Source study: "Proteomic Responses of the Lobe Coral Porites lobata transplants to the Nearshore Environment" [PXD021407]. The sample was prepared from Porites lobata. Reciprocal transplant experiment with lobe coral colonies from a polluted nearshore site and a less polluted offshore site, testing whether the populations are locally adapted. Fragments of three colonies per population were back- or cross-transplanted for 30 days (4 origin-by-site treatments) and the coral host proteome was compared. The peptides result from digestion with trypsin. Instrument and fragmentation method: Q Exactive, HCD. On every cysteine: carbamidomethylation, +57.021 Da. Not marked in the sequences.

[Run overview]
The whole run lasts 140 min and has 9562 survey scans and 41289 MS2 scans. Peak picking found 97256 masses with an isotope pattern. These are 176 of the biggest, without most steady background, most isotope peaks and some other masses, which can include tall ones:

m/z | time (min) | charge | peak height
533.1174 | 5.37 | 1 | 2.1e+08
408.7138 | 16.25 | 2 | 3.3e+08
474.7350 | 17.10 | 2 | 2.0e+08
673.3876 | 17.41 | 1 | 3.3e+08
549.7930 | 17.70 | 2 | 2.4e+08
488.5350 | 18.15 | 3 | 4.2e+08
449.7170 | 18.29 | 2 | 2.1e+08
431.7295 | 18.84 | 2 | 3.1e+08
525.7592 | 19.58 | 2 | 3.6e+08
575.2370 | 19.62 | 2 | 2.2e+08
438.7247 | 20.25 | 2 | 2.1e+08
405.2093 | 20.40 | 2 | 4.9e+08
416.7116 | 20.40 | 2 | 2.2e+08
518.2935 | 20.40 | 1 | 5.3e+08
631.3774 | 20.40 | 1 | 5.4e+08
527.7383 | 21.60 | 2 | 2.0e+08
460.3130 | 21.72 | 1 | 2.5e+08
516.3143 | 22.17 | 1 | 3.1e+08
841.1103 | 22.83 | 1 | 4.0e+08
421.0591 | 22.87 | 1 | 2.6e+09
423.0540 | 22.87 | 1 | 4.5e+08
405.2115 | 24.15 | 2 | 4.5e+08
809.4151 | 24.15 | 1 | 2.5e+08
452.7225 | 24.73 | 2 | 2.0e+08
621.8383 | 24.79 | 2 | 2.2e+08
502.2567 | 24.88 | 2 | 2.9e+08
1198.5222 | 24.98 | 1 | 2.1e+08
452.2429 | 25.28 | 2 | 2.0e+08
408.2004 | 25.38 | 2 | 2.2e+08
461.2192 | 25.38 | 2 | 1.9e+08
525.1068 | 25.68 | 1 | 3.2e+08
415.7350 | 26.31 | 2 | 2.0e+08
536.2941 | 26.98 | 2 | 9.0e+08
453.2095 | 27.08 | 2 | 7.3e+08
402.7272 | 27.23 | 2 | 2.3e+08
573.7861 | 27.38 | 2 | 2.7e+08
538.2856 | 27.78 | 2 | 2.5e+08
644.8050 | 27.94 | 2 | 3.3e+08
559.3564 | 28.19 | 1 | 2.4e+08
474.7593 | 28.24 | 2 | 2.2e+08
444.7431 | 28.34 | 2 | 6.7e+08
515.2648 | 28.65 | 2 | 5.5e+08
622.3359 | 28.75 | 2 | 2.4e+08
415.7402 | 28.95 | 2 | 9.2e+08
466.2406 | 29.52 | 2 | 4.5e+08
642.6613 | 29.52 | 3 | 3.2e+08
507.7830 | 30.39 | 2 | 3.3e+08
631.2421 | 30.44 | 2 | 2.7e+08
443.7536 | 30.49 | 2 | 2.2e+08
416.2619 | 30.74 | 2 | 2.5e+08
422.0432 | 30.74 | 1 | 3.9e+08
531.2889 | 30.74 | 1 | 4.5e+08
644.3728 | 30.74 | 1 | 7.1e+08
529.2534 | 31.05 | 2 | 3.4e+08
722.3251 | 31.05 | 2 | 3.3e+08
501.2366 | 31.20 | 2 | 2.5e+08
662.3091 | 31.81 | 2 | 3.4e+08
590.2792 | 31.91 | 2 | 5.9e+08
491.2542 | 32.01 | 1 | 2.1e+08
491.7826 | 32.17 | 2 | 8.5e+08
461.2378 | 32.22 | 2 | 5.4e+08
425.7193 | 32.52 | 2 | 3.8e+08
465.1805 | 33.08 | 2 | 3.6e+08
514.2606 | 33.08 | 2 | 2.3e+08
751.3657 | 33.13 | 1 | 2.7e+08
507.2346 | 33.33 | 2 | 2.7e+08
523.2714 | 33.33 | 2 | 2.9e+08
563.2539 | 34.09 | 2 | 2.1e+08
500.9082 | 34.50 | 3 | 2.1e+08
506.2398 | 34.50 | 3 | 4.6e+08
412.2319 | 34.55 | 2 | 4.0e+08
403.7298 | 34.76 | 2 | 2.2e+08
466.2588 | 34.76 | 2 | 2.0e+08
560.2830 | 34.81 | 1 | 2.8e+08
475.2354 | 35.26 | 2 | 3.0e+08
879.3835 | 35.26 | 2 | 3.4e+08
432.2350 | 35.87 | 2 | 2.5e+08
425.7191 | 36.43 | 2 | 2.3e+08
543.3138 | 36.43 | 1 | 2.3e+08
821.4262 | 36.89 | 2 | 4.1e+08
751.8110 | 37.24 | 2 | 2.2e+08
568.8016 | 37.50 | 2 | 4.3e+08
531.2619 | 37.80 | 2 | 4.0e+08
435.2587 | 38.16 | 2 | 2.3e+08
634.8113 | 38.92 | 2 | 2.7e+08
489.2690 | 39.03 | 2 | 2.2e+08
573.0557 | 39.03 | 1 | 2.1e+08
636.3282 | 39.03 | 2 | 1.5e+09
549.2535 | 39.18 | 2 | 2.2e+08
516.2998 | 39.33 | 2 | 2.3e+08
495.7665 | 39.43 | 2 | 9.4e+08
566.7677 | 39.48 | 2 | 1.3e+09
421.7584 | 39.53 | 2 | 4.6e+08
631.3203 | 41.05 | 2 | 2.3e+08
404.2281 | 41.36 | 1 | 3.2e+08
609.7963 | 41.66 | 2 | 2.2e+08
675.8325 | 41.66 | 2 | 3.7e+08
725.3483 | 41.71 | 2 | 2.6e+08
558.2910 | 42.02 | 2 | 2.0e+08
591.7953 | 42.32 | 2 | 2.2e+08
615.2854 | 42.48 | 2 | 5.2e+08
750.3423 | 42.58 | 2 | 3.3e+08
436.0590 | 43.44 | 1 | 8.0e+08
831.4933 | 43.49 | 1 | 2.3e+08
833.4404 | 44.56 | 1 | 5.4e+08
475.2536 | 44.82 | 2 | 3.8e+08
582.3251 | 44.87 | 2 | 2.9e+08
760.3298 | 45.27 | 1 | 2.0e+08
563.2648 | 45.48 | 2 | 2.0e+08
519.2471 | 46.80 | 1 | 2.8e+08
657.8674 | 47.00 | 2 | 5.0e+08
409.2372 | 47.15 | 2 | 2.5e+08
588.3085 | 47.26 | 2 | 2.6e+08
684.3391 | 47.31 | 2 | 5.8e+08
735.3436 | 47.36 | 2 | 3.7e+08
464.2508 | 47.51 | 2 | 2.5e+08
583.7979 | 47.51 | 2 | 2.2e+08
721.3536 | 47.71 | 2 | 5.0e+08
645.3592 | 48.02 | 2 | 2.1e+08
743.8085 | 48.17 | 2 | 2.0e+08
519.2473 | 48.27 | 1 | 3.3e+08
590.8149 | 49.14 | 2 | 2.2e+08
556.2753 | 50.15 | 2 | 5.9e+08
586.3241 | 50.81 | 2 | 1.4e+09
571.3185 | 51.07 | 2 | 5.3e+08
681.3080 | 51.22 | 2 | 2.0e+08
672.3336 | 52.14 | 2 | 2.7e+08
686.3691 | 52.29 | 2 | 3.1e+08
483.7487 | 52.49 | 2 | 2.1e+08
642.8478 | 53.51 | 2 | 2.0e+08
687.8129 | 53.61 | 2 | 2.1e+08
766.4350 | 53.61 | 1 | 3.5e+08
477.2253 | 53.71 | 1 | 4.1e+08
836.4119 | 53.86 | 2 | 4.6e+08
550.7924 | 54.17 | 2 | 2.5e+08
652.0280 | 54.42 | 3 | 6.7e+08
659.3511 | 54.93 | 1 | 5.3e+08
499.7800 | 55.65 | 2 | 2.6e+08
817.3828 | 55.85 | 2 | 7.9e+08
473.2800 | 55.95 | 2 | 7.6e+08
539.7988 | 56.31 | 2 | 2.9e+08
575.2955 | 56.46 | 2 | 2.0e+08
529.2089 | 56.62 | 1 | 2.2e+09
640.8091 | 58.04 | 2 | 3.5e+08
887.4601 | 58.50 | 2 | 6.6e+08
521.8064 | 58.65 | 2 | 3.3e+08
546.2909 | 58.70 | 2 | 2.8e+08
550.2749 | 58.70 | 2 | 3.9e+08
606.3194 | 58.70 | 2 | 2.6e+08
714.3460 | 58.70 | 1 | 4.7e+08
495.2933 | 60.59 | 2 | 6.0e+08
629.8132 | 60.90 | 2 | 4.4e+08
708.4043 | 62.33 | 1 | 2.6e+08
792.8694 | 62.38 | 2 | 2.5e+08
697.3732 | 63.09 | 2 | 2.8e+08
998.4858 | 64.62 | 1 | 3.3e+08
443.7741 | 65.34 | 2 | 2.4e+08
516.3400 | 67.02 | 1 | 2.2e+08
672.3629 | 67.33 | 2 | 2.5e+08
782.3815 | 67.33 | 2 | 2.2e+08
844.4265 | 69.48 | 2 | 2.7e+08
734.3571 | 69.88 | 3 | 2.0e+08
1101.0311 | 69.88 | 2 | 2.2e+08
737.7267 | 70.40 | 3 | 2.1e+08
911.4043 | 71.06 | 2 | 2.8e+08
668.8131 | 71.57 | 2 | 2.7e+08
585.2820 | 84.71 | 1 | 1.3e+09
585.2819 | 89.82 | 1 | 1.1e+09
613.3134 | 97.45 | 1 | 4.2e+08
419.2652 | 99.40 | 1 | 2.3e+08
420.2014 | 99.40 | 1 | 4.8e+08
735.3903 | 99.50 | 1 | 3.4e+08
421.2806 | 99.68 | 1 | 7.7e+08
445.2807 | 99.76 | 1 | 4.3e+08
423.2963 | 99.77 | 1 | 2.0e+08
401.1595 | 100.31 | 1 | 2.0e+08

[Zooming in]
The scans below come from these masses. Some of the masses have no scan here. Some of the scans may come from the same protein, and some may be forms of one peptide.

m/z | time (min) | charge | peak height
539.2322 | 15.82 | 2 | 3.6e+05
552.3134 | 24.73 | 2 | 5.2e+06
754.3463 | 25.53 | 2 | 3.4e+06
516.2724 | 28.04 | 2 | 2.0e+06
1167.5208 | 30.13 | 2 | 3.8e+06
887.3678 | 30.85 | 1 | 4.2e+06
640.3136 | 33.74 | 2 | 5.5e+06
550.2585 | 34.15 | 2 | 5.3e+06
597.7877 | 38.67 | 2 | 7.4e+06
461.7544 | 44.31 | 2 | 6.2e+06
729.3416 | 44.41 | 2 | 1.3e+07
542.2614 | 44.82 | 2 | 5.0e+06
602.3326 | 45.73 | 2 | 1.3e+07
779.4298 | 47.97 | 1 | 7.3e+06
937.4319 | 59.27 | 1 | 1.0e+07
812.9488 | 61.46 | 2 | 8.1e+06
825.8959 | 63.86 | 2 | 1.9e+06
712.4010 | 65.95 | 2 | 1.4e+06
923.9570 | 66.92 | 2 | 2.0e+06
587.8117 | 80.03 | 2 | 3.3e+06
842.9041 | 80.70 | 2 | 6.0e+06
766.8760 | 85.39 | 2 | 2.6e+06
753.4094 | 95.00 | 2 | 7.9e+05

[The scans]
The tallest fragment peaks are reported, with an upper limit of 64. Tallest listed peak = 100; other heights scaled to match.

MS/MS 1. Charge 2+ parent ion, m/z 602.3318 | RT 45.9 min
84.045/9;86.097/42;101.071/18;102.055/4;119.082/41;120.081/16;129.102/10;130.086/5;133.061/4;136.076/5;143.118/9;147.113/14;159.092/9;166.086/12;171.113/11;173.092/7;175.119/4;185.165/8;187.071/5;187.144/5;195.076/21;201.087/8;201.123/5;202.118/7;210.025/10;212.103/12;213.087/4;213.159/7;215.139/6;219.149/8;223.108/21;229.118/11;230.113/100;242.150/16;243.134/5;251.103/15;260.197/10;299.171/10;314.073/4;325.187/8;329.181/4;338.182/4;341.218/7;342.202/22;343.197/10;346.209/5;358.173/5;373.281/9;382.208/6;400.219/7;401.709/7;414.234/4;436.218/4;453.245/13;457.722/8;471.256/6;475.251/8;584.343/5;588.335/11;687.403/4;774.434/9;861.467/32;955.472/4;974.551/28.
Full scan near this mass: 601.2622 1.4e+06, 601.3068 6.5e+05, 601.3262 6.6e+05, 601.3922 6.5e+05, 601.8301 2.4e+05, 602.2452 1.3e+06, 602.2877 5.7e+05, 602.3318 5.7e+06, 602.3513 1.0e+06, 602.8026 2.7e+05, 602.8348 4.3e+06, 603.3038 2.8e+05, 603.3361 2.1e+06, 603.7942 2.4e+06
Matched peaks:
| m/z | ion |
|---|---|
| 147.113 | y(1) +K |
| 346.209 | y(3) +QA |
| 475.251 | y(4) +E |
| 588.335 | y(5) +I |
| 687.403 | y(6) +V |
| 774.434 | y(7) +S |
| 861.467 | y(8) +S |
| 974.551 | y(9) +I |
| 230.113 | b(2) +TQ |
| 343.197 | b(3) +I |
| 129.102 | y(1)-H2O |
| 130.086 | y(1)-NH3 |
| 201.123 | y(2)-NH3 |
| 329.181 | y(3)-NH3 |
| 212.103 | b(2)-H2O |
| 213.087 | b(2)-NH3 |
| 325.187 | b(3)-H2O |
| 202.118 | a(2) |
| 185.165 | internal VI-CO |
| 213.159 | internal VI |
| 215.139 | internal IE-CO |
| 242.150 | internal QI |
| 243.134 | internal IE |
| 342.202 | internal VIE |
| 84.045 | Imm-E-H2O |
| 86.097 | Imm-L/I |
| 101.071 | Imm-Q |
| 102.055 | Imm-E |
Best hit: TQISSVIEQAK (confidence 99%)

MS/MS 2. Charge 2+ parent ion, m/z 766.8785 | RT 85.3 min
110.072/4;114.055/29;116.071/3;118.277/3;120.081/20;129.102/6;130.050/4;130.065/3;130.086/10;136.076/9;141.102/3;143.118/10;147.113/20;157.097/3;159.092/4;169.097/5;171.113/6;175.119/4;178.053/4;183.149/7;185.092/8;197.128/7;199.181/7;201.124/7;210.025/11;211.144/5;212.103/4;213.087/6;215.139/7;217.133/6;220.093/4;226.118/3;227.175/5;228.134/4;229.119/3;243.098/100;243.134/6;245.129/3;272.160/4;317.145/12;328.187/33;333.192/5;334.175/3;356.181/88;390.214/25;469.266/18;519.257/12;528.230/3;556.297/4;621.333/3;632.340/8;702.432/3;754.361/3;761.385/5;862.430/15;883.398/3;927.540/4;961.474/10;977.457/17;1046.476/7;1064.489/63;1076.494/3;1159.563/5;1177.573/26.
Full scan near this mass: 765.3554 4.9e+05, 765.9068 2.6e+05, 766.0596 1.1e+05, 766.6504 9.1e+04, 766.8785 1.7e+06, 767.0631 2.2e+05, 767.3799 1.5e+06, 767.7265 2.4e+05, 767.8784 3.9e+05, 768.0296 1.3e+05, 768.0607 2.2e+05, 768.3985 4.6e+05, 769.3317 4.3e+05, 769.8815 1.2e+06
Matched peaks:
| m/z | ion |
|---|---|
| 147.113 | y(1) +K |
| 333.192 | y(2) +W |
| 390.214 | y(3) +G |
| 519.257 | y(4) +E |
| 632.340 | y(5) +L |
| 761.385 | y(6) +E |
| 862.430 | y(7) +T |
| 977.457 | y(8) +D |
| 1064.489 | y(9) +S |
| 1177.573 | y(10) +L |
| 114.055 | b(1) +[+42.0106]-A |
| 243.098 | b(2) +E |
| 356.181 | b(3) +L |
| 469.266 | b(4) +L |
| 556.297 | b(5) +S |
| 129.102 | y(1)-H2O |
| 130.086 | y(1)-NH3 |
| 1046.476 | y(9)-H2O |
| 1159.563 | y(10)-H2O |
| 754.361 | b(7)-H2O |
| 883.398 | b(8)-H2O |
| 328.187 | a(3) |
| 199.181 | internal LL-CO |
| 201.124 | internal LS |
| 215.139 | internal EL-CO |
| 227.175 | internal LL |
| 243.134 | internal EL |
| 159.092 | Imm-W |
Best hit: [+42.0106]-AELLSDTELEGWK (confidence 99%)

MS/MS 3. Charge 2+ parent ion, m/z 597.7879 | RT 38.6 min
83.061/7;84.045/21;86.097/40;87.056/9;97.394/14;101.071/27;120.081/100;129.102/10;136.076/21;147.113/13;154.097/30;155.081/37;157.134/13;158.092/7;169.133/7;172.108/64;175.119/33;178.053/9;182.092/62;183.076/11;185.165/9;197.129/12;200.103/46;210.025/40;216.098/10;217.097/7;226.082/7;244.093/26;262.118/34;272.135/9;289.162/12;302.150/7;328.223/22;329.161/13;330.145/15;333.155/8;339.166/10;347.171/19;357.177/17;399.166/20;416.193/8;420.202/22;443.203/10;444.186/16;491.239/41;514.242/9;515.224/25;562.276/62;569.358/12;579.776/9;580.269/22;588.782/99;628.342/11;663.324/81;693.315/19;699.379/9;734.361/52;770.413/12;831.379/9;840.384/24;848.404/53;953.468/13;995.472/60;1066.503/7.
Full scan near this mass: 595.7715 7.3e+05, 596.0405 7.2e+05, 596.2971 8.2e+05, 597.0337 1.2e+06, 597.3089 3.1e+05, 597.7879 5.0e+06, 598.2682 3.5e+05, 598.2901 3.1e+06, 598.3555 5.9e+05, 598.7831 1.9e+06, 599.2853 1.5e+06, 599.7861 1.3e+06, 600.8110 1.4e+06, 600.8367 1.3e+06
Matched peaks:
| m/z | ion |
|---|---|
| 175.119 | y(1) +R |
| 289.162 | y(2) +N |
| 420.202 | y(3) +M |
| 491.239 | y(4) +A |
| 562.276 | y(5) +A |
| 663.324 | y(6) +T |
| 734.361 | y(7) +A |
| 848.404 | y(8) +N |
| 995.472 | y(9) +F |
| 1066.503 | y(10) +A |
| 200.103 | b(2) +QA |
| 347.171 | b(3) +F |
| 158.092 | y(1)-NH3 |
| 272.135 | y(2)-NH3 |
| 831.379 | y(8)-NH3 |
| 416.193 | y(8)-NH3^2+ |
| 182.092 | b(2)-H2O |
| 183.076 | b(2)-NH3 |
| 329.161 | b(3)-H2O |
| 330.145 | b(3)-NH3 |
| 443.203 | b(4)-H2O |
| 444.186 | b(4)-NH3 |
| 514.242 | b(5)-H2O |
| 515.224 | b(5)-NH3 |
| 101.071 | a(1) |
| 172.108 | a(2) |
| 588.782 | precursor-H2O^2+ |
| 262.118 | internal FN |
| 333.155 | internal AFN |
| 84.045 | Imm-Q-NH3 |
| 87.056 | Imm-N |
| 120.081 | Imm-F |
Best hit: QAFNATAAMNR (confidence 99%)

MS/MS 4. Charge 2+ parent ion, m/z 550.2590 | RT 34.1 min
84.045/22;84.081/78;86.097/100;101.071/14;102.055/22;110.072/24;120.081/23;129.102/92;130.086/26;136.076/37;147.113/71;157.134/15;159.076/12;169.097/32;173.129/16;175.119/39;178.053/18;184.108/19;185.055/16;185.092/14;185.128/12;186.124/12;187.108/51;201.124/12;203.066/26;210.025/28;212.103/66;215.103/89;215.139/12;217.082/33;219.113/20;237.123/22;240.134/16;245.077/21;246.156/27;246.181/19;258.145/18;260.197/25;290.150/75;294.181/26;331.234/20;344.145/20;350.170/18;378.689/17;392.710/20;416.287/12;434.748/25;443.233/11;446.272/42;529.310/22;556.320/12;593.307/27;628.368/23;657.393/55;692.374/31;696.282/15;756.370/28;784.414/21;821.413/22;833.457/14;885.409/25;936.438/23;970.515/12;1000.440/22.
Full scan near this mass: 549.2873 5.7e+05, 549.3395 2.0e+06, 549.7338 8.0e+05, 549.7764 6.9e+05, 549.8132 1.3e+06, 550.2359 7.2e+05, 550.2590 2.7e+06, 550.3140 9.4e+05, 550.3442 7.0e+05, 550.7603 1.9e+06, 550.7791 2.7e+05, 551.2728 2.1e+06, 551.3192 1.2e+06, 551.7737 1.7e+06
Matched peaks:
| m/z | ion |
|---|---|
| 175.119 | y(1) +R |
| 246.156 | y(2) +A |
| 446.272 | y(4) +SI |
| 593.307 | y(5) +M[+15.9949] |
| 756.370 | y(6) +Y |
| 378.689 | y(6)^2+ |
| 885.409 | y(7) +E |
| 1000.440 | y(8) +D |
| 215.103 | b(2) +VD |
| 344.145 | b(3) +E |
| 529.310 | y(5)-CH4SO |
| 692.374 | y(6)-CH4SO |
| 821.413 | y(7)-CH4SO |
| 936.438 | y(8)-CH4SO |
| 187.108 | a(2) |
| 84.045 | Imm-E-H2O |
| 86.097 | Imm-L/I |
| 102.055 | Imm-E |
| 136.076 | Imm-Y |
Best hit: VDEYM[+15.9949]SIAR (confidence 99%)

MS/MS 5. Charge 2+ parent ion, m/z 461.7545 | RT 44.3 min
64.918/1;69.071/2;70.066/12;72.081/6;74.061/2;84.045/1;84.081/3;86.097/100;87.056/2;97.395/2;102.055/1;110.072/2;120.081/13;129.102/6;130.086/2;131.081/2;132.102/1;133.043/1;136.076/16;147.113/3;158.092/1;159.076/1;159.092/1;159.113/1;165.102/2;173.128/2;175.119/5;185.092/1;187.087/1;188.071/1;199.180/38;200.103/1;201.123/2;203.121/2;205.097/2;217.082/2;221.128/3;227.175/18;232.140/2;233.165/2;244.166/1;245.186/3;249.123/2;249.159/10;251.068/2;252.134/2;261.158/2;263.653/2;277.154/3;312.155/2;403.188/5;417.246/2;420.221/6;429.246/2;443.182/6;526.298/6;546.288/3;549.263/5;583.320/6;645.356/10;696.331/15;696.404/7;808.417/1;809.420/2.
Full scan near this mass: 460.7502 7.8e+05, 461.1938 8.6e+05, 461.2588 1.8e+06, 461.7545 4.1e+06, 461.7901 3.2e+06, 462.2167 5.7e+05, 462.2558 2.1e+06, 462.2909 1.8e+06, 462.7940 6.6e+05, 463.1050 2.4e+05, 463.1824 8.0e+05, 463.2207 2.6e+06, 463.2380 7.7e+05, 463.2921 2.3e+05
Matched peaks:
| m/z | ion |
|---|---|
| 175.119 | y(1) +R |
| 232.140 | y(2) +G |
| 420.221 | y(4) +ST |
| 549.263 | y(5) +E |
| 696.331 | y(6) +F |
| 809.420 | y(7) +L |
| 227.175 | b(2) +IL |
| 158.092 | y(1)-NH3 |
| 199.180 | a(2) |
| 131.081 | internal TG-CO |
| 159.076 | internal TG |
| 217.082 | internal ES |
| 233.165 | internal LF-CO |
| 261.158 | internal LF |
| 74.061 | Imm-T |
| 84.045 | Imm-E-H2O |
| 86.097 | Imm-L/I |
| 102.055 | Imm-E |
| 120.081 | Imm-F |
Best hit: ILFESTGR (confidence 90%)

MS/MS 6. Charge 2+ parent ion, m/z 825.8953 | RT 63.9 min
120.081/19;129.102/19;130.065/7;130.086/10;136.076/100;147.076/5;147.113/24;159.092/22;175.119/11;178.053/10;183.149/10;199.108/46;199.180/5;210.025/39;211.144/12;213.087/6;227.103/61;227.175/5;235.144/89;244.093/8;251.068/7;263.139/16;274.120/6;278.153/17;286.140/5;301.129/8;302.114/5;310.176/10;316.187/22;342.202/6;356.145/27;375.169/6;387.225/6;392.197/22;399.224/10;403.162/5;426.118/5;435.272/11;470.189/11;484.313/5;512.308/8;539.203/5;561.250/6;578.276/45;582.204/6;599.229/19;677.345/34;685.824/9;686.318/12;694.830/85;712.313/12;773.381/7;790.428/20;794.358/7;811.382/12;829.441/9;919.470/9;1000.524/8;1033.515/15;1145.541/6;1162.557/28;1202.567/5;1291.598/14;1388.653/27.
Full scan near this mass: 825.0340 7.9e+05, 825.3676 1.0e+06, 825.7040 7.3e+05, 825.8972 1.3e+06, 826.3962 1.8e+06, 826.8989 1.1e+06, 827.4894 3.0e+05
Matched peaks:
| m/z | ion |
|---|---|
| 147.113 | y(1) +K |
| 278.153 | y(2) +M |
| 392.197 | y(3) +N |
| 578.276 | y(4) +W |
| 677.345 | y(5) +V |
| 790.428 | y(6) +I |
| 919.470 | y(7) +E |
| 1033.515 | y(8) +N |
| 1162.557 | y(9) +E |
| 1291.598 | y(10) +E |
| 1388.653 | y(11) +P |
| 694.830 | y(11)^2+ |
| 263.139 | b(2) +YV |
| 129.102 | y(1)-H2O |
| 130.086 | y(1)-NH3 |
| 375.169 | y(3)-NH3 |
| 561.250 | y(4)-NH3 |
| 685.824 | y(11)-H2O^2+ |
| 686.318 | y(11)-NH3^2+ |
| 235.144 | a(2) |
| 199.108 | internal PE-CO |
| 227.103 | internal PE |
| 244.093 | internal EN |
| 301.129 | internal WN |
| 342.202 | internal EIV |
| 356.145 | internal PEE |
| 470.189 | internal PEEN |
| 599.229 | internal PEENE |
| 712.313 | internal PEENEI |
| 136.076 | Imm-Y |
| 159.092 | Imm-W |
Best hit: YVPEENEIVWNMK (confidence 99%)

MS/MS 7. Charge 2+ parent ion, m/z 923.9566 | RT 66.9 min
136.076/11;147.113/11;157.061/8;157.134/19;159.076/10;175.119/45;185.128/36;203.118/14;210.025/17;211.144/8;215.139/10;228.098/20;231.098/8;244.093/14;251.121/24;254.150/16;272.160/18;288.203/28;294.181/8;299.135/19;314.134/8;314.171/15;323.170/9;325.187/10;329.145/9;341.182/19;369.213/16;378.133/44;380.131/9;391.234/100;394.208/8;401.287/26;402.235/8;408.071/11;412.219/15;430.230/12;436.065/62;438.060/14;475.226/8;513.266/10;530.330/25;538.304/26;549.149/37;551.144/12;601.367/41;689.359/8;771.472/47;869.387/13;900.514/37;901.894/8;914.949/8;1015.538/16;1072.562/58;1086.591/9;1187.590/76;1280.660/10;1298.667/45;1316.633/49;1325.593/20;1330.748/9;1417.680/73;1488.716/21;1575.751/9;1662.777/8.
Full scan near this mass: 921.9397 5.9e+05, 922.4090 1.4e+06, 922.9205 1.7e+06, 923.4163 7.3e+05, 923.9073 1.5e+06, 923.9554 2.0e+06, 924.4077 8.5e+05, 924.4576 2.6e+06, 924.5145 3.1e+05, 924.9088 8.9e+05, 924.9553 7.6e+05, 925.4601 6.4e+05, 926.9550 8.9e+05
Matched peaks:
| m/z | ion |
|---|---|
| 175.119 | y(1) +R |
| 288.203 | y(2) +L |
| 401.287 | y(3) +I |
| 530.330 | y(4) +E |
| 601.367 | y(5) +A |
| 771.472 | y(7) +GL |
| 900.514 | y(8) +E |
| 1015.538 | y(9) +D |
| 1072.562 | y(10) +G |
| 1187.590 | y(11) +D |
| 1316.633 | y(12) +E |
| 1417.680 | y(13) +T |
| 1488.716 | y(14) +A |
| 1575.751 | y(15) +S |
| 1662.777 | y(16) +S |
| 185.128 | b(2) +LA |
| 272.160 | b(3) +S |
| 430.230 | b(5) +SA |
| 254.150 | b(3)-H2O |
| 341.182 | b(4)-H2O |
| 412.219 | b(5)-H2O |
| 513.266 | b(6)-H2O |
| 157.134 | a(2) |
| 402.235 | a(5) |
| 914.949 | precursor-H2O^2+ |
| 159.076 | internal AS |
| 231.098 | internal TE |
| 314.171 | internal LAE |
Best hit: LASSATEDGDEGLAEILR (confidence 99%)

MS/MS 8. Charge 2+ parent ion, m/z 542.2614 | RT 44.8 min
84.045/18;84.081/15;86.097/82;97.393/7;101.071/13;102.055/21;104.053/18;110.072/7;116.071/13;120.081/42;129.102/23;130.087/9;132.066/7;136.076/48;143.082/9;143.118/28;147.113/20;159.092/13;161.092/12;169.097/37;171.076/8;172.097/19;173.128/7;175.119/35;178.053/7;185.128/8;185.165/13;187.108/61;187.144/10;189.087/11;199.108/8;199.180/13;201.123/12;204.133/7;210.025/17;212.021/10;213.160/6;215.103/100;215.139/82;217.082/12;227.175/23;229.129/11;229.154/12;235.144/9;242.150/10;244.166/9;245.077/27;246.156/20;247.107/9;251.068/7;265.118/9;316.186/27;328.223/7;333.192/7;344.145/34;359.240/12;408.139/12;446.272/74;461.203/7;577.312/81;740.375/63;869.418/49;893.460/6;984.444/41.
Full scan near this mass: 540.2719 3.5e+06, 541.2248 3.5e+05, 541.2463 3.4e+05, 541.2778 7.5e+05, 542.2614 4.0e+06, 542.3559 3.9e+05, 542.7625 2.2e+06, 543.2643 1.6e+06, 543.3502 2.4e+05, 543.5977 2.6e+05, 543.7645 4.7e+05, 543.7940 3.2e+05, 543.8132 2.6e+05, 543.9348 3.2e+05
Compared with scan 4, this peptide measures about 16.00 Da lighter. Recurring here: that scan's b(2), b(3), y(1), y(2) and y(4). Shifted by that mass: that scan's y(5) to 577.312, y(6) to 740.375, y(7) to 869.418, y(8) to 984.444.
Matched peaks:
| m/z | ion |
|---|---|
| 175.119 | y(1) +R |
| 246.156 | y(2) +A |
| 359.240 | y(3) +I |
| 446.272 | y(4) +S |
| 577.312 | y(5) +M |
| 740.375 | y(6) +Y |
| 869.418 | y(7) +E |
| 984.444 | y(8) +D |
| 215.103 | b(2) +VD |
| 344.145 | b(3) +E |
| 229.129 | y(2)-NH3 |
| 187.108 | a(2) |
| 173.128 | internal SI-CO |
| 185.128 | internal IA |
| 201.123 | internal SI |
| 217.082 | internal DE-CO |
| 245.077 | internal DE |
| 408.139 | internal DEY |
| 84.045 | Imm-E-H2O |
| 86.097 | Imm-L/I |
| 102.055 | Imm-E |
| 104.053 | Imm-M |
| 136.076 | Imm-Y |
Best hit: VDEYMSIAR (confidence 99%)

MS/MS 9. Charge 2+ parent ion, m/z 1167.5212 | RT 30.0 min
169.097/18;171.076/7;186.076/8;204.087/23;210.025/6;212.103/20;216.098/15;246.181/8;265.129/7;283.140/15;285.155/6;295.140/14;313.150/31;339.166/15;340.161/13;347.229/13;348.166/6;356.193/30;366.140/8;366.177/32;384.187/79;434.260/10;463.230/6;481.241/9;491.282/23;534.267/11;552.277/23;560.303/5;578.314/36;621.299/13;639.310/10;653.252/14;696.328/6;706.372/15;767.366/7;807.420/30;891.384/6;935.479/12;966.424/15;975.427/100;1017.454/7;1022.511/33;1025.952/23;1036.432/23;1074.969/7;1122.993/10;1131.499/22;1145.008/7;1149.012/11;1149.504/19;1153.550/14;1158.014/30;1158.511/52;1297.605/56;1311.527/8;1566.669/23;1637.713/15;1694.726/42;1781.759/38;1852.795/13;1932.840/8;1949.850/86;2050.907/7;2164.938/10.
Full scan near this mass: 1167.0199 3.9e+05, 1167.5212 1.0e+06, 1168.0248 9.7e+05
Matched peaks: no ion series assigned
Best hit: not identified

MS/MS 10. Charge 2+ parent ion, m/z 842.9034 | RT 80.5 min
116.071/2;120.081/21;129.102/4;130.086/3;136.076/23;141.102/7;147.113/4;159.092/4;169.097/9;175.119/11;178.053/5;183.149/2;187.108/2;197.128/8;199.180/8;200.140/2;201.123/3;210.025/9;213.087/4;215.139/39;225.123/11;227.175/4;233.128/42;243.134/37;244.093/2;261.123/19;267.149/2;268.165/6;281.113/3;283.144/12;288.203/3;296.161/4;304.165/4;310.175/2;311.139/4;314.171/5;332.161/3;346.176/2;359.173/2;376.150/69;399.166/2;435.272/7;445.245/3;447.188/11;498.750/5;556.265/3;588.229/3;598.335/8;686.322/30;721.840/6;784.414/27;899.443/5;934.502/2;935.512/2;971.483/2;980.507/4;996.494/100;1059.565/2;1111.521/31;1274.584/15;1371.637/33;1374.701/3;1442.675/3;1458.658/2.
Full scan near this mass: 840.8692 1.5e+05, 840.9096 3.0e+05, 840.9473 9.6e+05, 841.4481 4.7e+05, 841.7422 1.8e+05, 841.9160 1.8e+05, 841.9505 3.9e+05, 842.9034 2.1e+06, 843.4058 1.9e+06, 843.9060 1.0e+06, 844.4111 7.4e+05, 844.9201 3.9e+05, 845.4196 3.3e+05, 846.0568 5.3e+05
Matched peaks:
| m/z | ion |
|---|---|
| 175.119 | y(1) +R |
| 288.203 | y(2) +I |
| 435.272 | y(3) +F |
| 598.335 | y(4) +Y |
| 784.414 | y(5) +W |
| 899.443 | y(6) +D |
| 996.494 | y(7) +P |
| 498.750 | y(7)^2+ |
| 1111.521 | y(8) +D |
| 556.265 | y(8)^2+ |
| 1274.584 | y(9) +Y |
| 1371.637 | y(10) +P |
| 686.322 | y(10)^2+ |
| 1442.675 | y(11) +A |
| 721.840 | y(11)^2+ |
| 243.134 | b(2) +EL |
| 314.171 | b(3) +A |
| 225.123 | b(2)-H2O |
| 296.161 | b(3)-H2O |
| 215.139 | a(2) |
| 141.102 | internal AP-CO |
| 169.097 | internal AP |
| 213.087 | internal DP |
| 233.128 | internal PY-CO |
| 261.123 | internal PY |
| 283.144 | internal YF-CO |
| 311.139 | internal YF |
| 332.161 | internal APY |
| 376.150 | internal PYD |
| 399.166 | internal PDW |
| 445.245 | internal LAPY |
| 447.188 | internal APYD |
| 588.229 | internal PYDPD |
| 120.081 | Imm-F |
| 136.076 | Imm-Y |
| 159.092 | Imm-W |
Best hit: ELAPYDPDWYFIR (confidence 99%)

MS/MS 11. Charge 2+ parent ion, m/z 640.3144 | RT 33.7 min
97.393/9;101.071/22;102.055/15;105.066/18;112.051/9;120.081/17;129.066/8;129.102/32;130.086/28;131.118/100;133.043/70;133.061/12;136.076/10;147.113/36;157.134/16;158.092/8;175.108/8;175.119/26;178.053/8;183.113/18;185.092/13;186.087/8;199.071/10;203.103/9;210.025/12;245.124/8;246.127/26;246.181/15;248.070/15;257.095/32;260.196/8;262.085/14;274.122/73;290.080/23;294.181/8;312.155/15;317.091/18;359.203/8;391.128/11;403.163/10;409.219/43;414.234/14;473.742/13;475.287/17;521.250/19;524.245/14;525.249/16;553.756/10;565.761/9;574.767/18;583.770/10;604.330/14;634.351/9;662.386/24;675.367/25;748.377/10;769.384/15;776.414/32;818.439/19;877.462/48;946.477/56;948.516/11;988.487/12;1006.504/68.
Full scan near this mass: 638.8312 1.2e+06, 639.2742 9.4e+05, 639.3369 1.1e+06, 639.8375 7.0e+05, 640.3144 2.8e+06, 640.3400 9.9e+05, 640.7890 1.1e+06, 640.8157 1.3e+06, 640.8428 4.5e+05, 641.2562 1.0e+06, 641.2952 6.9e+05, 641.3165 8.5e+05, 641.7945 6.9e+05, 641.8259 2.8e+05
Matched peaks:
| m/z | ion |
|---|---|
| 147.113 | y(1) +K |
| 260.196 | y(2) +L |
| 475.287 | y(4) +NT |
| 604.330 | y(5) +E |
| 675.367 | y(6) +A |
| 776.414 | y(7) +T |
| 877.462 | y(8) +T |
| 1006.504 | y(9) +E |
| 583.770 | y(10)^2+ +C |
| 274.122 | b(2) +LC |
| 403.163 | b(3) +E |
| 129.102 | y(1)-H2O |
| 130.086 | y(1)-NH3 |
| 988.487 | y(9)-H2O |
| 574.767 | y(10)-H2O^2+ |
| 246.127 | a(2) |
| 391.128 | internal CET |
| 102.055 | Imm-E |
| 133.043 | Imm-C(cam) |
Best hit: LCETTAENTLK (confidence 99%)

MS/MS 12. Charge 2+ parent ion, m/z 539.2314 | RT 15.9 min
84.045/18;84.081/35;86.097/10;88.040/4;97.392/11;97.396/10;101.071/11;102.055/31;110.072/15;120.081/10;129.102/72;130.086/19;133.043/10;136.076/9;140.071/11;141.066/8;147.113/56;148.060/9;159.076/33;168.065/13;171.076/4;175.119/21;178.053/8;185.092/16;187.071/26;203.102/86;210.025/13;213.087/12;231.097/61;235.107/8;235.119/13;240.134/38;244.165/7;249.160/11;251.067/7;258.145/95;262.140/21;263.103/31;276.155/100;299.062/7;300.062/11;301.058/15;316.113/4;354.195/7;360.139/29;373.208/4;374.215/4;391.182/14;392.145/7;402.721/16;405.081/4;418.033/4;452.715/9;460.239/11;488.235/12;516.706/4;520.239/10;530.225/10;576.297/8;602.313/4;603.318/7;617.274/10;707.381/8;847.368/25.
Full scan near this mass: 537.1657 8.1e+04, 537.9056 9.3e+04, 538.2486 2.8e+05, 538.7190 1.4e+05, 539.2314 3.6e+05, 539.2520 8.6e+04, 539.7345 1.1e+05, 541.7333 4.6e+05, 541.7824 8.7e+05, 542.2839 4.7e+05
Matched peaks:
| m/z | ion |
|---|---|
| 148.060 | y(1) +E |
| 360.139 | y(3) +PD |
| 488.235 | y(4) +K |
| 617.274 | y(5) +E |
| 847.368 | y(7) +TE |
| 231.097 | b(2) +TE |
| 213.087 | b(2)-H2O |
| 203.102 | a(2) |
| 530.225 | precursor-H2O^2+ |
| 84.045 | Imm-E-H2O |
| 84.081 | Imm-K-NH3 |
| 88.040 | Imm-D |
| 102.055 | Imm-E |
Best hit: TETEEKPDE (confidence 99%)

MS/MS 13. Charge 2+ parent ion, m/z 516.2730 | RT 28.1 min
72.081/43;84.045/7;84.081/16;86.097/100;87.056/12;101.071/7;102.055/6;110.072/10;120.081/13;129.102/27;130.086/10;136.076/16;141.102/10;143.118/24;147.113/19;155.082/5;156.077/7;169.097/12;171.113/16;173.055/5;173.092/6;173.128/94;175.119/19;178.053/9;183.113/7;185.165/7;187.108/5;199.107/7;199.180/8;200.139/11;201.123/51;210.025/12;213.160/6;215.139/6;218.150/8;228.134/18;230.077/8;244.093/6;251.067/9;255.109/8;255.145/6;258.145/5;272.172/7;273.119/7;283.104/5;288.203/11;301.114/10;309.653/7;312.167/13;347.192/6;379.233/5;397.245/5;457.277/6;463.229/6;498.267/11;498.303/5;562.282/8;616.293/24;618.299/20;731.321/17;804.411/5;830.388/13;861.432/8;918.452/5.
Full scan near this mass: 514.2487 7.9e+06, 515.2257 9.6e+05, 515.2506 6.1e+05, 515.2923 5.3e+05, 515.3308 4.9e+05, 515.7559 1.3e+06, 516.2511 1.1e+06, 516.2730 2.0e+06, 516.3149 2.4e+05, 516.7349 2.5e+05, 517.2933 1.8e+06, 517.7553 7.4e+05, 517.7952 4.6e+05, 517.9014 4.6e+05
Matched peaks:
| m/z | ion |
|---|---|
| 147.113 | y(1) +K |
| 562.282 | y(5) |
| 804.411 | y(7) +EL |
| 918.452 | y(8) +N |
| 228.134 | b(2) +LN |
| 129.102 | y(1)-H2O |
| 130.086 | y(1)-NH3 |
| 200.139 | a(2) |
| 84.045 | Imm-E-H2O |
| 84.081 | Imm-K-NH3 |
| 86.097 | Imm-L/I |
| 87.056 | Imm-N |
| 102.055 | Imm-E |
Best hit: LNELTEANK (confidence 98%)

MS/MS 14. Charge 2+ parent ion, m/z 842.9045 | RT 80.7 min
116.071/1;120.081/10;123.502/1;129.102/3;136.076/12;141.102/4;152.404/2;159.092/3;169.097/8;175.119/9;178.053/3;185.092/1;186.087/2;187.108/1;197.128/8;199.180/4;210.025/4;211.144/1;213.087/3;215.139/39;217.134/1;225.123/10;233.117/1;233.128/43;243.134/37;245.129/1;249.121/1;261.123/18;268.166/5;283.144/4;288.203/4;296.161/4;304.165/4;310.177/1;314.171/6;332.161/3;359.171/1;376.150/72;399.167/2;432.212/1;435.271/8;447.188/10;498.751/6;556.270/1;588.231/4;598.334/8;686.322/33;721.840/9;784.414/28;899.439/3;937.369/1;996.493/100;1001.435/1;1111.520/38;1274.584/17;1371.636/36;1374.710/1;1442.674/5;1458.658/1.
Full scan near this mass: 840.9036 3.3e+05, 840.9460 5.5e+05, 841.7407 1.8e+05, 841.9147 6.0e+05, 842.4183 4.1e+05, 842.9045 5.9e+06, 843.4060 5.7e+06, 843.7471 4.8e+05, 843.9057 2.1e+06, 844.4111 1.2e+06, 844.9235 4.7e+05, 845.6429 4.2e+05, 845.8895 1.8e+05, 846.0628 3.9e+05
Same precursor as scan 10 and at about the same time. Recurring here: that scan's y(7)^2+, y(8), y(8)^2+, y(9), y(10), y(10)^2+, y(11) and y(11)^2+.
Matched peaks:
| m/z | ion |
|---|---|
| 175.119 | y(1) +R |
| 288.203 | y(2) +I |
| 435.271 | y(3) +F |
| 598.334 | y(4) +Y |
| 784.414 | y(5) +W |
| 899.439 | y(6) +D |
| 996.493 | y(7) +P |
| 498.751 | y(7)^2+ |
| 1111.520 | y(8) +D |
| 556.270 | y(8)^2+ |
| 1274.584 | y(9) +Y |
| 1371.636 | y(10) +P |
| 686.322 | y(10)^2+ |
| 1442.674 | y(11) +A |
| 721.840 | y(11)^2+ |
| 243.134 | b(2) +EL |
| 314.171 | b(3) +A |
| 225.123 | b(2)-H2O |
| 296.161 | b(3)-H2O |
| 215.139 | a(2) |
| 141.102 | internal AP-CO |
| 169.097 | internal AP |
| 185.092 | internal DP-CO |
| 213.087 | internal DP |
| 233.128 | internal PY-CO |
| 261.123 | internal PY |
| 332.161 | internal APY |
| 376.150 | internal PYD |
| 399.167 | internal PDW |
| 447.188 | internal APYD |
| 588.231 | internal PYDPD |
| 120.081 | Imm-F |
| 136.076 | Imm-Y |
| 159.092 | Imm-W |
Best hit: ELAPYDPDWYFIR (confidence 99%)

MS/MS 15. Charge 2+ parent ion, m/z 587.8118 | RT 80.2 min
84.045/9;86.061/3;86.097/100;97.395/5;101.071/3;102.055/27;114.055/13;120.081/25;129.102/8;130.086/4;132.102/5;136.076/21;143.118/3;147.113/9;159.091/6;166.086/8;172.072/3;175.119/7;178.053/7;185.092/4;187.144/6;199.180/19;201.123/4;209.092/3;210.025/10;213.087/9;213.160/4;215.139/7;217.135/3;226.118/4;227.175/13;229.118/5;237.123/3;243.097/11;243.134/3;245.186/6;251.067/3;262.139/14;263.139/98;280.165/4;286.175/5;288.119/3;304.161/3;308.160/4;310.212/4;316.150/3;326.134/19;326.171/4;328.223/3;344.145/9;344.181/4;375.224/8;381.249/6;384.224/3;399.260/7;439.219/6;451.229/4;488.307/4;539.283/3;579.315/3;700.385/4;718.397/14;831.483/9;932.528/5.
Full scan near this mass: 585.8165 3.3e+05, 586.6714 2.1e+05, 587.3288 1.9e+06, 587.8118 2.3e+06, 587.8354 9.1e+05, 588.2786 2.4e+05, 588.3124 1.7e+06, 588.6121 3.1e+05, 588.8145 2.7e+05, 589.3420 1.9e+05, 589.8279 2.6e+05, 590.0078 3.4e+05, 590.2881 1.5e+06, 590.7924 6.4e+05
Matched peaks:
| m/z | ion |
|---|---|
| 147.113 | y(1) +K |
| 262.139 | y(2) +D |
| 375.224 | y(3) +I |
| 488.307 | y(4) +L |
| 718.397 | y(6) +ET |
| 831.483 | y(7) +L |
| 932.528 | y(8) +T |
| 114.055 | b(1) +[+42.0106]-A |
| 243.097 | b(2) +E |
| 344.145 | b(3) +T |
| 129.102 | y(1)-H2O |
| 130.086 | y(1)-NH3 |
| 286.175 | y(5)-H2O^2+ |
| 700.385 | y(6)-H2O |
| 326.134 | b(3)-H2O |
| 439.219 | b(4)-H2O |
| 86.061 | a(1) |
| 316.150 | a(3) |
| 310.212 | internal TLI-H2O |
| 326.171 | internal ETL-H2O |
| 328.223 | internal TLI |
| 344.181 | internal ETL |
| 84.045 | Imm-E-H2O |
| 86.097 | Imm-L/I |
| 102.055 | Imm-E |
Best hit: [+42.0106]-AETLETLIDK (confidence 99%)

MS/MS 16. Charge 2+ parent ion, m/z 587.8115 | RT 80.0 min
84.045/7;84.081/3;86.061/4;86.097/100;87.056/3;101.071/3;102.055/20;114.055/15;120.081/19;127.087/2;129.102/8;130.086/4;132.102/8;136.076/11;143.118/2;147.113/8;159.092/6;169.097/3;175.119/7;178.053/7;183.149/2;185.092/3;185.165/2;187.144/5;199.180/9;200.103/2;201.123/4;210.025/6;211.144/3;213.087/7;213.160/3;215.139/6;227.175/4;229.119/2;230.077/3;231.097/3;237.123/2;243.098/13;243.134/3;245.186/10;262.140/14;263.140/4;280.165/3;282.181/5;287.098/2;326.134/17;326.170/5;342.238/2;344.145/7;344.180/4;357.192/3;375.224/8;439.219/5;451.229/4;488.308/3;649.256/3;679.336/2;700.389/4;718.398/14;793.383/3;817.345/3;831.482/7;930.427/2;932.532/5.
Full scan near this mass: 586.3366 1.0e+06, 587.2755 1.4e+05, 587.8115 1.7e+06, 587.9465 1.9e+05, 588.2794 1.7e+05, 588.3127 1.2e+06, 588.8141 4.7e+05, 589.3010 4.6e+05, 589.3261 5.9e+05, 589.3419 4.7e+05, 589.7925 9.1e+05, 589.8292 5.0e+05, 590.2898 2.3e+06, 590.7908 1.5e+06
The same precursor as scan 15 and at about the same time. The peaks in common include that scan's b(3), y(1), y(2), y(3), y(4), y(6), y(7) and y(8).
Matched peaks:
| m/z | ion |
|---|---|
| 147.113 | y(1) +K |
| 262.140 | y(2) +D |
| 375.224 | y(3) +I |
| 488.308 | y(4) +L |
| 718.398 | y(6) +ET |
| 831.482 | y(7) +L |
| 932.532 | y(8) +T |
| 114.055 | b(1) +[+42.0106]-A |
| 243.098 | b(2) +E |
| 344.145 | b(3) +T |
| 129.102 | y(1)-H2O |
| 130.086 | y(1)-NH3 |
| 700.389 | y(6)-H2O |
| 326.134 | b(3)-H2O |
| 439.219 | b(4)-H2O |
| 86.061 | a(1) |
| 187.144 | internal TL-CO |
| 199.180 | internal LI-CO |
| 201.123 | internal ID-CO |
| 213.087 | internal ET-H2O |
| 215.139 | internal TL |
| 227.175 | internal LI |
| 229.119 | internal ID |
| 231.097 | internal ET |
| 243.134 | internal LE |
| 326.170 | internal ETL-H2O |
| 344.180 | internal ETL |
| 84.045 | Imm-E-H2O |
| 84.081 | Imm-K-NH3 |
| 86.097 | Imm-L/I |
| 102.055 | Imm-E |
Best hit: [+42.0106]-AETLETLIDK (confidence 99%)

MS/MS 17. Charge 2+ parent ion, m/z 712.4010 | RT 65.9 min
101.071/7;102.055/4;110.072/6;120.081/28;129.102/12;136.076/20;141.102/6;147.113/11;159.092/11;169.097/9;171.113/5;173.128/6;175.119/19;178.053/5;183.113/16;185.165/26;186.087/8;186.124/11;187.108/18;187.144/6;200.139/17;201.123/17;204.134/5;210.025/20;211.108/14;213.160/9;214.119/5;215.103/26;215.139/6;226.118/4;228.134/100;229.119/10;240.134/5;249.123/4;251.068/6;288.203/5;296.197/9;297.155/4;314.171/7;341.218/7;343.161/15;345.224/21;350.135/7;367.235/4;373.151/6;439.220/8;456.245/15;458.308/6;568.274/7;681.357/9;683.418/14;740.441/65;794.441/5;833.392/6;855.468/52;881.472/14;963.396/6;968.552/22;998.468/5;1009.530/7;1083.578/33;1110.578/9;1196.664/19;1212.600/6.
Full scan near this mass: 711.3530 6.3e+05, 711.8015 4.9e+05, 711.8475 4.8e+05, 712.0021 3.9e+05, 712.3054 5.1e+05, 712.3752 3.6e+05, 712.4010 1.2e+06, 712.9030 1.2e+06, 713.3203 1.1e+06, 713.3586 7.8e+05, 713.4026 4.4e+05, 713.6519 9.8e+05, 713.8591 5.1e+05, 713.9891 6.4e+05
Matched peaks:
| m/z | ion |
|---|---|
| 175.119 | y(1) +R |
| 288.203 | y(2) +I |
| 345.224 | y(3) +G |
| 458.308 | y(4) +I |
| 683.418 | y(6) +PQ |
| 740.441 | y(7) +G |
| 855.468 | y(8) +D |
| 968.552 | y(9) +L |
| 1083.578 | y(10) +D |
| 1196.664 | y(11) +L |
| 228.134 | b(2) +IN |
| 341.218 | b(3) +L |
| 456.245 | b(4) +D |
| 211.108 | b(2)-NH3 |
| 439.220 | b(4)-NH3 |
| 200.139 | a(2) |
| 171.113 | internal IG |
| 201.123 | internal LD-CO |
| 226.118 | internal PQ |
| 229.119 | internal LD |
| 343.161 | internal NLD |
| 101.071 | Imm-Q |
Best hit: INLDLDGPQIGIR (confidence 99%)

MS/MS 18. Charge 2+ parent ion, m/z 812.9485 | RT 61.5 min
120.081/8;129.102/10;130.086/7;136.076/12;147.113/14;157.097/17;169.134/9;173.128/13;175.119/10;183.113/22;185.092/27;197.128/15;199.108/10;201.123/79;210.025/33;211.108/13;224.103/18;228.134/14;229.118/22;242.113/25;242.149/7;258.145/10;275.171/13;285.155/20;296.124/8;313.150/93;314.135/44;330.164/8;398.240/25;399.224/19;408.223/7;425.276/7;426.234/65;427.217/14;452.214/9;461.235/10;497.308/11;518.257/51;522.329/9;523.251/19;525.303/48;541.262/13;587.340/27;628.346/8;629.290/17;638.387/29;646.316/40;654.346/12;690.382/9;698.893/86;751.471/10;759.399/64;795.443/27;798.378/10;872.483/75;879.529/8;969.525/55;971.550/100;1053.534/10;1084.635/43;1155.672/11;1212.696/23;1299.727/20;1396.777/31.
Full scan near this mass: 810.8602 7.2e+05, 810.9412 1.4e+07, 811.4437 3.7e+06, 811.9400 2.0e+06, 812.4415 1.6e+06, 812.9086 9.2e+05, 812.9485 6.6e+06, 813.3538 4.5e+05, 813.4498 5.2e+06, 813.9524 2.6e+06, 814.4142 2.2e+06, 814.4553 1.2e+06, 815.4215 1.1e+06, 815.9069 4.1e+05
Matched peaks:
| m/z | ion |
|---|---|
| 147.113 | y(1) +K |
| 587.340 | y(5) |
| 969.525 | y(9) |
| 228.134 | b(2) +IN |
| 426.234 | b(4) +PT |
| 541.262 | b(5) +D |
| 654.346 | b(6) +I |
| 129.102 | y(1)-H2O |
| 130.086 | y(1)-NH3 |
| 258.145 | y(2)-H2O |
| 399.224 | y(7)-H2O^2+ |
| 211.108 | b(2)-NH3 |
| 523.251 | b(5)-H2O |
| 398.240 | a(4) |
| 296.124 | internal PTD-H2O |
| 313.150 | internal NPT |
| 314.135 | internal PTD |
| 330.164 | internal TDI |
| 425.276 | internal IPLT |
| 427.217 | internal PTDI |
Best hit: INPTDIPGDIPLTEK via the M+2 peak (confidence 90%)

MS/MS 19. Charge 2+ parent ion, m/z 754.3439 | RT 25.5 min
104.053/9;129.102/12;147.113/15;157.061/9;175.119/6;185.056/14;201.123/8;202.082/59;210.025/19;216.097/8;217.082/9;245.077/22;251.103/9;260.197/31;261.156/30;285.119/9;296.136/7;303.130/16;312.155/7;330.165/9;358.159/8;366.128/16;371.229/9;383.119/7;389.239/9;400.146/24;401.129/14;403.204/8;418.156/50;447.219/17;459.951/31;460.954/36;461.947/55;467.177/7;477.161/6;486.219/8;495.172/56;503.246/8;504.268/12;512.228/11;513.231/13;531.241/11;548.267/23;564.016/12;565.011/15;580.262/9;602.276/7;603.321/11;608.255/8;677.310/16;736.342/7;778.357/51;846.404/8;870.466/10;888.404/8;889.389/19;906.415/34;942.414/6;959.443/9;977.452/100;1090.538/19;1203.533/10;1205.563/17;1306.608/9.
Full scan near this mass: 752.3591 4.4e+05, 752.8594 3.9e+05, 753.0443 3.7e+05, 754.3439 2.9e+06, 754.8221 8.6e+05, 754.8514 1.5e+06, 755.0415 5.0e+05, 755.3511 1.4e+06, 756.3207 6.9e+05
Matched peaks:
| m/z | ion |
|---|---|
| 147.113 | y(1) +K |
| 261.156 | y(3) +GG |
| 447.219 | y(5) +GE |
| 548.267 | y(6) +T |
| 677.310 | y(7) +E |
| 778.357 | y(8) +T |
| 906.415 | y(9) +Q |
| 977.452 | y(10) +A |
| 1090.538 | y(11) +I |
| 1205.563 | y(12) +D |
| 1306.608 | y(13) +T |
| 202.082 | b(2) +SN |
| 303.130 | b(3) +T |
| 418.156 | b(4) +D |
| 531.241 | b(5) +I |
| 602.276 | b(6) +A |
| 129.102 | y(1)-H2O |
| 888.404 | y(9)-H2O |
| 889.389 | y(9)-NH3 |
| 959.443 | y(10)-H2O |
| 185.056 | b(2)-NH3 |
| 285.119 | b(3)-H2O |
| 400.146 | b(4)-H2O |
| 401.129 | b(4)-NH3 |
| 513.231 | b(5)-H2O |
| 942.414 | b(9)-H2O |
| 503.246 | a(5) |
| 216.097 | internal NT |
| 217.082 | internal TD |
| 312.155 | internal TDI-H2O |
| 330.165 | internal TDI |
Best hit: SNTDIAQTETGEGGK (confidence 90%)

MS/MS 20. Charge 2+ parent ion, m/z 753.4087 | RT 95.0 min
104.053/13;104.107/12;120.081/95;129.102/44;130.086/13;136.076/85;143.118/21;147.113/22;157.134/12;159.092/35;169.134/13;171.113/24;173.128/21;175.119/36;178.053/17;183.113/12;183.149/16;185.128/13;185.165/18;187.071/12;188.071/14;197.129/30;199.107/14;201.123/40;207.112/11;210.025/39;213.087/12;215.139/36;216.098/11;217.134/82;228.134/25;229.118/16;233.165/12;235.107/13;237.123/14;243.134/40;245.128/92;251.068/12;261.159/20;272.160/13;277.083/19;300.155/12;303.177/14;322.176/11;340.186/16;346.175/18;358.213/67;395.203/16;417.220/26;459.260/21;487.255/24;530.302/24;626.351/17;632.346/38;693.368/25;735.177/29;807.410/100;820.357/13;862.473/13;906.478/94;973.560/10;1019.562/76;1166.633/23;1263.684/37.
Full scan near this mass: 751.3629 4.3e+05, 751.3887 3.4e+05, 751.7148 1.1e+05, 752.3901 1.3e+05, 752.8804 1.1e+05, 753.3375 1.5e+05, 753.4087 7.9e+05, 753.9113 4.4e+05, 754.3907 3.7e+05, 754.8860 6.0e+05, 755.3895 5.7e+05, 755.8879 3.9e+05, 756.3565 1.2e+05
Matched peaks:
| m/z | ion |
|---|---|
| 175.119 | y(1) +R |
| 303.177 | y(3) +GA |
| 417.220 | y(4) +N |
| 530.302 | y(5) +L |
| 693.368 | y(6) +Y |
| 807.410 | y(7) +N |
| 906.478 | y(8) +V |
| 1019.562 | y(9) +L |
| 1166.633 | y(10) +F |
| 1263.684 | y(11) +P |
| 632.346 | y(11)^2+ |
| 243.134 | b(2) +[+42.0106]-VT |
| 340.186 | b(3) +P |
| 487.255 | b(4) +F |
| 322.176 | b(3)-H2O |
| 215.139 | a(2) |
| 459.260 | a(4) |
| 171.113 | internal TP-CO |
| 199.107 | internal TP |
| 217.134 | internal PF-CO |
| 228.134 | internal LN |
| 233.165 | internal FL-CO |
| 245.128 | internal PF |
| 261.159 | internal FL |
| 346.175 | internal TPF |
| 358.213 | internal PFL |
| 120.081 | Imm-F |
| 136.076 | Imm-Y |
Best hit: [+42.0106]-VTPFLVNYLNGAR (confidence 99%)

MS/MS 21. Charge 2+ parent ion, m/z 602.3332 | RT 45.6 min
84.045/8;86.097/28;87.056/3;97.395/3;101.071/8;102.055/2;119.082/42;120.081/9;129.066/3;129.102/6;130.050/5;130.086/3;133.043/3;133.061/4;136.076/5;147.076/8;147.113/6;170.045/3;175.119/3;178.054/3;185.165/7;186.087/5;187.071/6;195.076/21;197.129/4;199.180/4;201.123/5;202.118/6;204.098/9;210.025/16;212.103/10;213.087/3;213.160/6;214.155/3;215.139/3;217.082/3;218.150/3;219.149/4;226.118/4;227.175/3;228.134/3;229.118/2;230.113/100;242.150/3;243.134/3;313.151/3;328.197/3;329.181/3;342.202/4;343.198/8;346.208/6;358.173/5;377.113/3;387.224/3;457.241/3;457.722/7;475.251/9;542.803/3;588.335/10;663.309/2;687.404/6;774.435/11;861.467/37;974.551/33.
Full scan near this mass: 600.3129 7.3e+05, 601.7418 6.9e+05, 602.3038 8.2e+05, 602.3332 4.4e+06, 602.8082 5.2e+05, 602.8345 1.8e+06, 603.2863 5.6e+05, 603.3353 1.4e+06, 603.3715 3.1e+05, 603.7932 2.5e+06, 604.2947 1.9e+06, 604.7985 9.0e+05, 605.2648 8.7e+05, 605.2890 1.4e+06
The same precursor as scan 1 and at about the same time. Shared peaks include that scan's y(1), y(3), y(4), y(5), y(6), y(7), y(8) and y(9).
Matched peaks:
| m/z | ion |
|---|---|
| 147.113 | y(1) +K |
| 218.150 | y(2) +A |
| 346.208 | y(3) +Q |
| 475.251 | y(4) +E |
| 588.335 | y(5) +I |
| 687.404 | y(6) +V |
| 774.435 | y(7) +S |
| 861.467 | y(8) +S |
| 974.551 | y(9) +I |
| 230.113 | b(2) +TQ |
| 343.198 | b(3) +I |
| 129.102 | y(1)-H2O |
| 130.086 | y(1)-NH3 |
| 201.123 | y(2)-NH3 |
| 328.197 | y(3)-H2O |
| 329.181 | y(3)-NH3 |
| 457.241 | y(4)-H2O |
| 542.803 | y(10)-H2O^2+ |
| 212.103 | b(2)-H2O |
| 213.087 | b(2)-NH3 |
| 202.118 | a(2) |
| 185.165 | internal VI-CO |
| 213.160 | internal VI |
| 214.155 | internal QI-CO |
| 215.139 | internal IE-CO |
| 242.150 | internal QI |
| 243.134 | internal IE |
| 342.202 | internal VIE |
| 387.224 | internal ISSV |
| 84.045 | Imm-E-H2O |
| 86.097 | Imm-L/I |
| 101.071 | Imm-Q |
| 102.055 | Imm-E |
Best hit: TQISSVIEQAK (confidence 99%)

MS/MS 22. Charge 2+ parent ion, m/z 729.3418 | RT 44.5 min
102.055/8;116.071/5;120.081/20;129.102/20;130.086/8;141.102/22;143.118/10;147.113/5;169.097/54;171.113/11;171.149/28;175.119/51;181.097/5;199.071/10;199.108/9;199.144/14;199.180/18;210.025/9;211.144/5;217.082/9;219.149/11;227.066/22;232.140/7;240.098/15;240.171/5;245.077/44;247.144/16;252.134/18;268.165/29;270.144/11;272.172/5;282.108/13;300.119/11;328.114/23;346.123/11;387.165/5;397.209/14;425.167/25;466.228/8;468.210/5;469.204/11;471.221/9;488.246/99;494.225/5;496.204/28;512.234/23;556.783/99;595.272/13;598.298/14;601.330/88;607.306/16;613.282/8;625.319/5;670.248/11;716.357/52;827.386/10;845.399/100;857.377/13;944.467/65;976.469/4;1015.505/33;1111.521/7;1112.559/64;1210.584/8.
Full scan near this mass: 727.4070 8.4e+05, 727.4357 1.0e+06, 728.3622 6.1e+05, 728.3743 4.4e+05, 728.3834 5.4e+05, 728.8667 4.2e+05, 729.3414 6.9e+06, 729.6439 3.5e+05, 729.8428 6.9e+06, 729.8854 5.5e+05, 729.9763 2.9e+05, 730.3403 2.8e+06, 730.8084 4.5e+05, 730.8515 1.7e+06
Matched peaks:
| m/z | ion |
|---|---|
| 175.119 | y(1) +R |
| 488.246 | y(4) +PTD |
| 601.330 | y(5) +L |
| 716.357 | y(6) +D |
| 845.399 | y(7) +E |
| 944.467 | y(8) +V |
| 1015.505 | y(9) +A |
| 1112.559 | y(10) +P |
| 556.783 | y(10)^2+ |
| 607.306 | y(11)^2+ +T |
| 245.077 | b(2) +ED |
| 346.123 | b(3) +T |
| 613.282 | b(6) +PAV |
| 471.221 | y(4)-NH3 |
| 827.386 | y(7)-H2O |
| 598.298 | y(11)-H2O^2+ |
| 227.066 | b(2)-H2O |
| 328.114 | b(3)-H2O |
| 425.167 | b(4)-H2O |
| 496.204 | b(5)-H2O |
| 595.272 | b(6)-H2O |
| 102.055 | a(1) |
| 217.082 | a(2) |
| 141.102 | internal PA-CO |
| 143.118 | internal AV-CO |
| 169.097 | internal PA |
| 171.113 | internal AV |
| 181.097 | internal TP-H2O |
| 199.108 | internal TP |
| 211.144 | internal LP |
| 252.134 | internal TPA-H2O |
| 268.165 | internal PAV |
| 270.144 | internal TPA |
| 397.209 | internal PAVE |
| 512.234 | internal PAVED |
| 625.319 | internal PAVEDL |
Best hit: EDTPAVEDLPTDR (confidence 99%)

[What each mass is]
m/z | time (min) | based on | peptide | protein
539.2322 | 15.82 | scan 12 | TETEEKPDE | Reticulon-like protein (A0ABN8P7Y9)
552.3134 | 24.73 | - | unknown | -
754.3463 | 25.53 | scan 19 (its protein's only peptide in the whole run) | SNTDIAQTETGEGGK | Transporter (A0ABN8NYZ1) (rests on one peptide)
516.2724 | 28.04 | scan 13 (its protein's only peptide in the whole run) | LNELTEANK | Nucleoprotein TPR (A0ABN8PS29) (rests on one peptide)
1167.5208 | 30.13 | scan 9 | unknown | -
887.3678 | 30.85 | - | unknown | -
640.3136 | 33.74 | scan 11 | LCETTAENTLK | SUEL-type lectin domain-containing protein (A0ABN8PZ44)
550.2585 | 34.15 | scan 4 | VDEYM[+15.9949]SIAR | Reticulon-like protein (A0ABN8P7Y9)
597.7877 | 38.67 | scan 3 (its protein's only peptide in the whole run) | QAFNATAAMNR | Protein kinase domain-containing protein (A0ABN8PDW9) (rests on one peptide)
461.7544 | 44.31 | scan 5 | ILFESTGR | MHD domain-containing protein (A0ABN8MV64)
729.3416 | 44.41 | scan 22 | EDTPAVEDLPTDR | Reticulon-like protein (A0ABN8P7Y9)
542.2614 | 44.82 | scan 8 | VDEYMSIAR | Reticulon-like protein (A0ABN8P7Y9)
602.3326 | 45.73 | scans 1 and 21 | TQISSVIEQAK | Reticulon-like protein (A0ABN8P7Y9)
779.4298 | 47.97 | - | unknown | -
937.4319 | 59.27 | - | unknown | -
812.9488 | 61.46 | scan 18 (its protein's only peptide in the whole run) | INPTDIPGDIPLTEK via the M+2 peak | AIG1-type G domain-containing protein (A0ABN8Q5S5) (rests on one peptide)
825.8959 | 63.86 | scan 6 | YVPEENEIVWNMK | MHD domain-containing protein (A0ABN8MV64)
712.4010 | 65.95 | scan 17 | INLDLDGPQIGIR | ADP-ribosylation factor-binding protein GGA1 (A0ABN8PI37)
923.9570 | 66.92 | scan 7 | LASSATEDGDEGLAEILR | ADP-ribosylation factor-binding protein GGA1 (A0ABN8PI37)
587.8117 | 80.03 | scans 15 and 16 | [+42.0106]-AETLETLIDK | ADP-ribosylation factor-binding protein GGA1 (A0ABN8PI37)
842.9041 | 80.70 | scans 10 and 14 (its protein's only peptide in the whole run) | ELAPYDPDWYFIR | CTHRC1 C-terminal domain-containing protein (A0ABN8RAZ3) (rests on one peptide)
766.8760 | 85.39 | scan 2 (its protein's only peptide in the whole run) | [+42.0106]-AELLSDTELEGWK | AIG1-type G domain-containing protein (A0ABN8Q5S5) (rests on one peptide)
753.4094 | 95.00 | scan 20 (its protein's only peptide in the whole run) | [+42.0106]-VTPFLVNYLNGAR | Uncharacterized protein (A0ABN8P2D6) (rests on one peptide)

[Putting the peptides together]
- Scans 1, 4, 8, 12, 21 and 22: 4 peptides of Reticulon-like protein (PLOB_00039084, A0ABN8P7Y9). These scans cover residues 54-75 and 257-276 of its 289 residues.
- Scans 2 and 18: 2 peptides of AIG1-type G domain-containing protein (PLOB_00002419, A0ABN8Q5S5). These scans cover residues 2-14 and 265-279 of its 317 residues.
- Scans 5 and 6: 2 peptides of MHD domain-containing protein (PLOB_00031086, A0ABN8MV64). These scans cover residues 218-225 and 339-351 of its 425 residues.
- Scans 7, 15, 16 and 17: 3 peptides of ADP-ribosylation factor-binding protein GGA1 (PLOB_00043435, A0ABN8PI37). These scans cover residues 2-11, 32-44 and 259-276 of its 712 residues.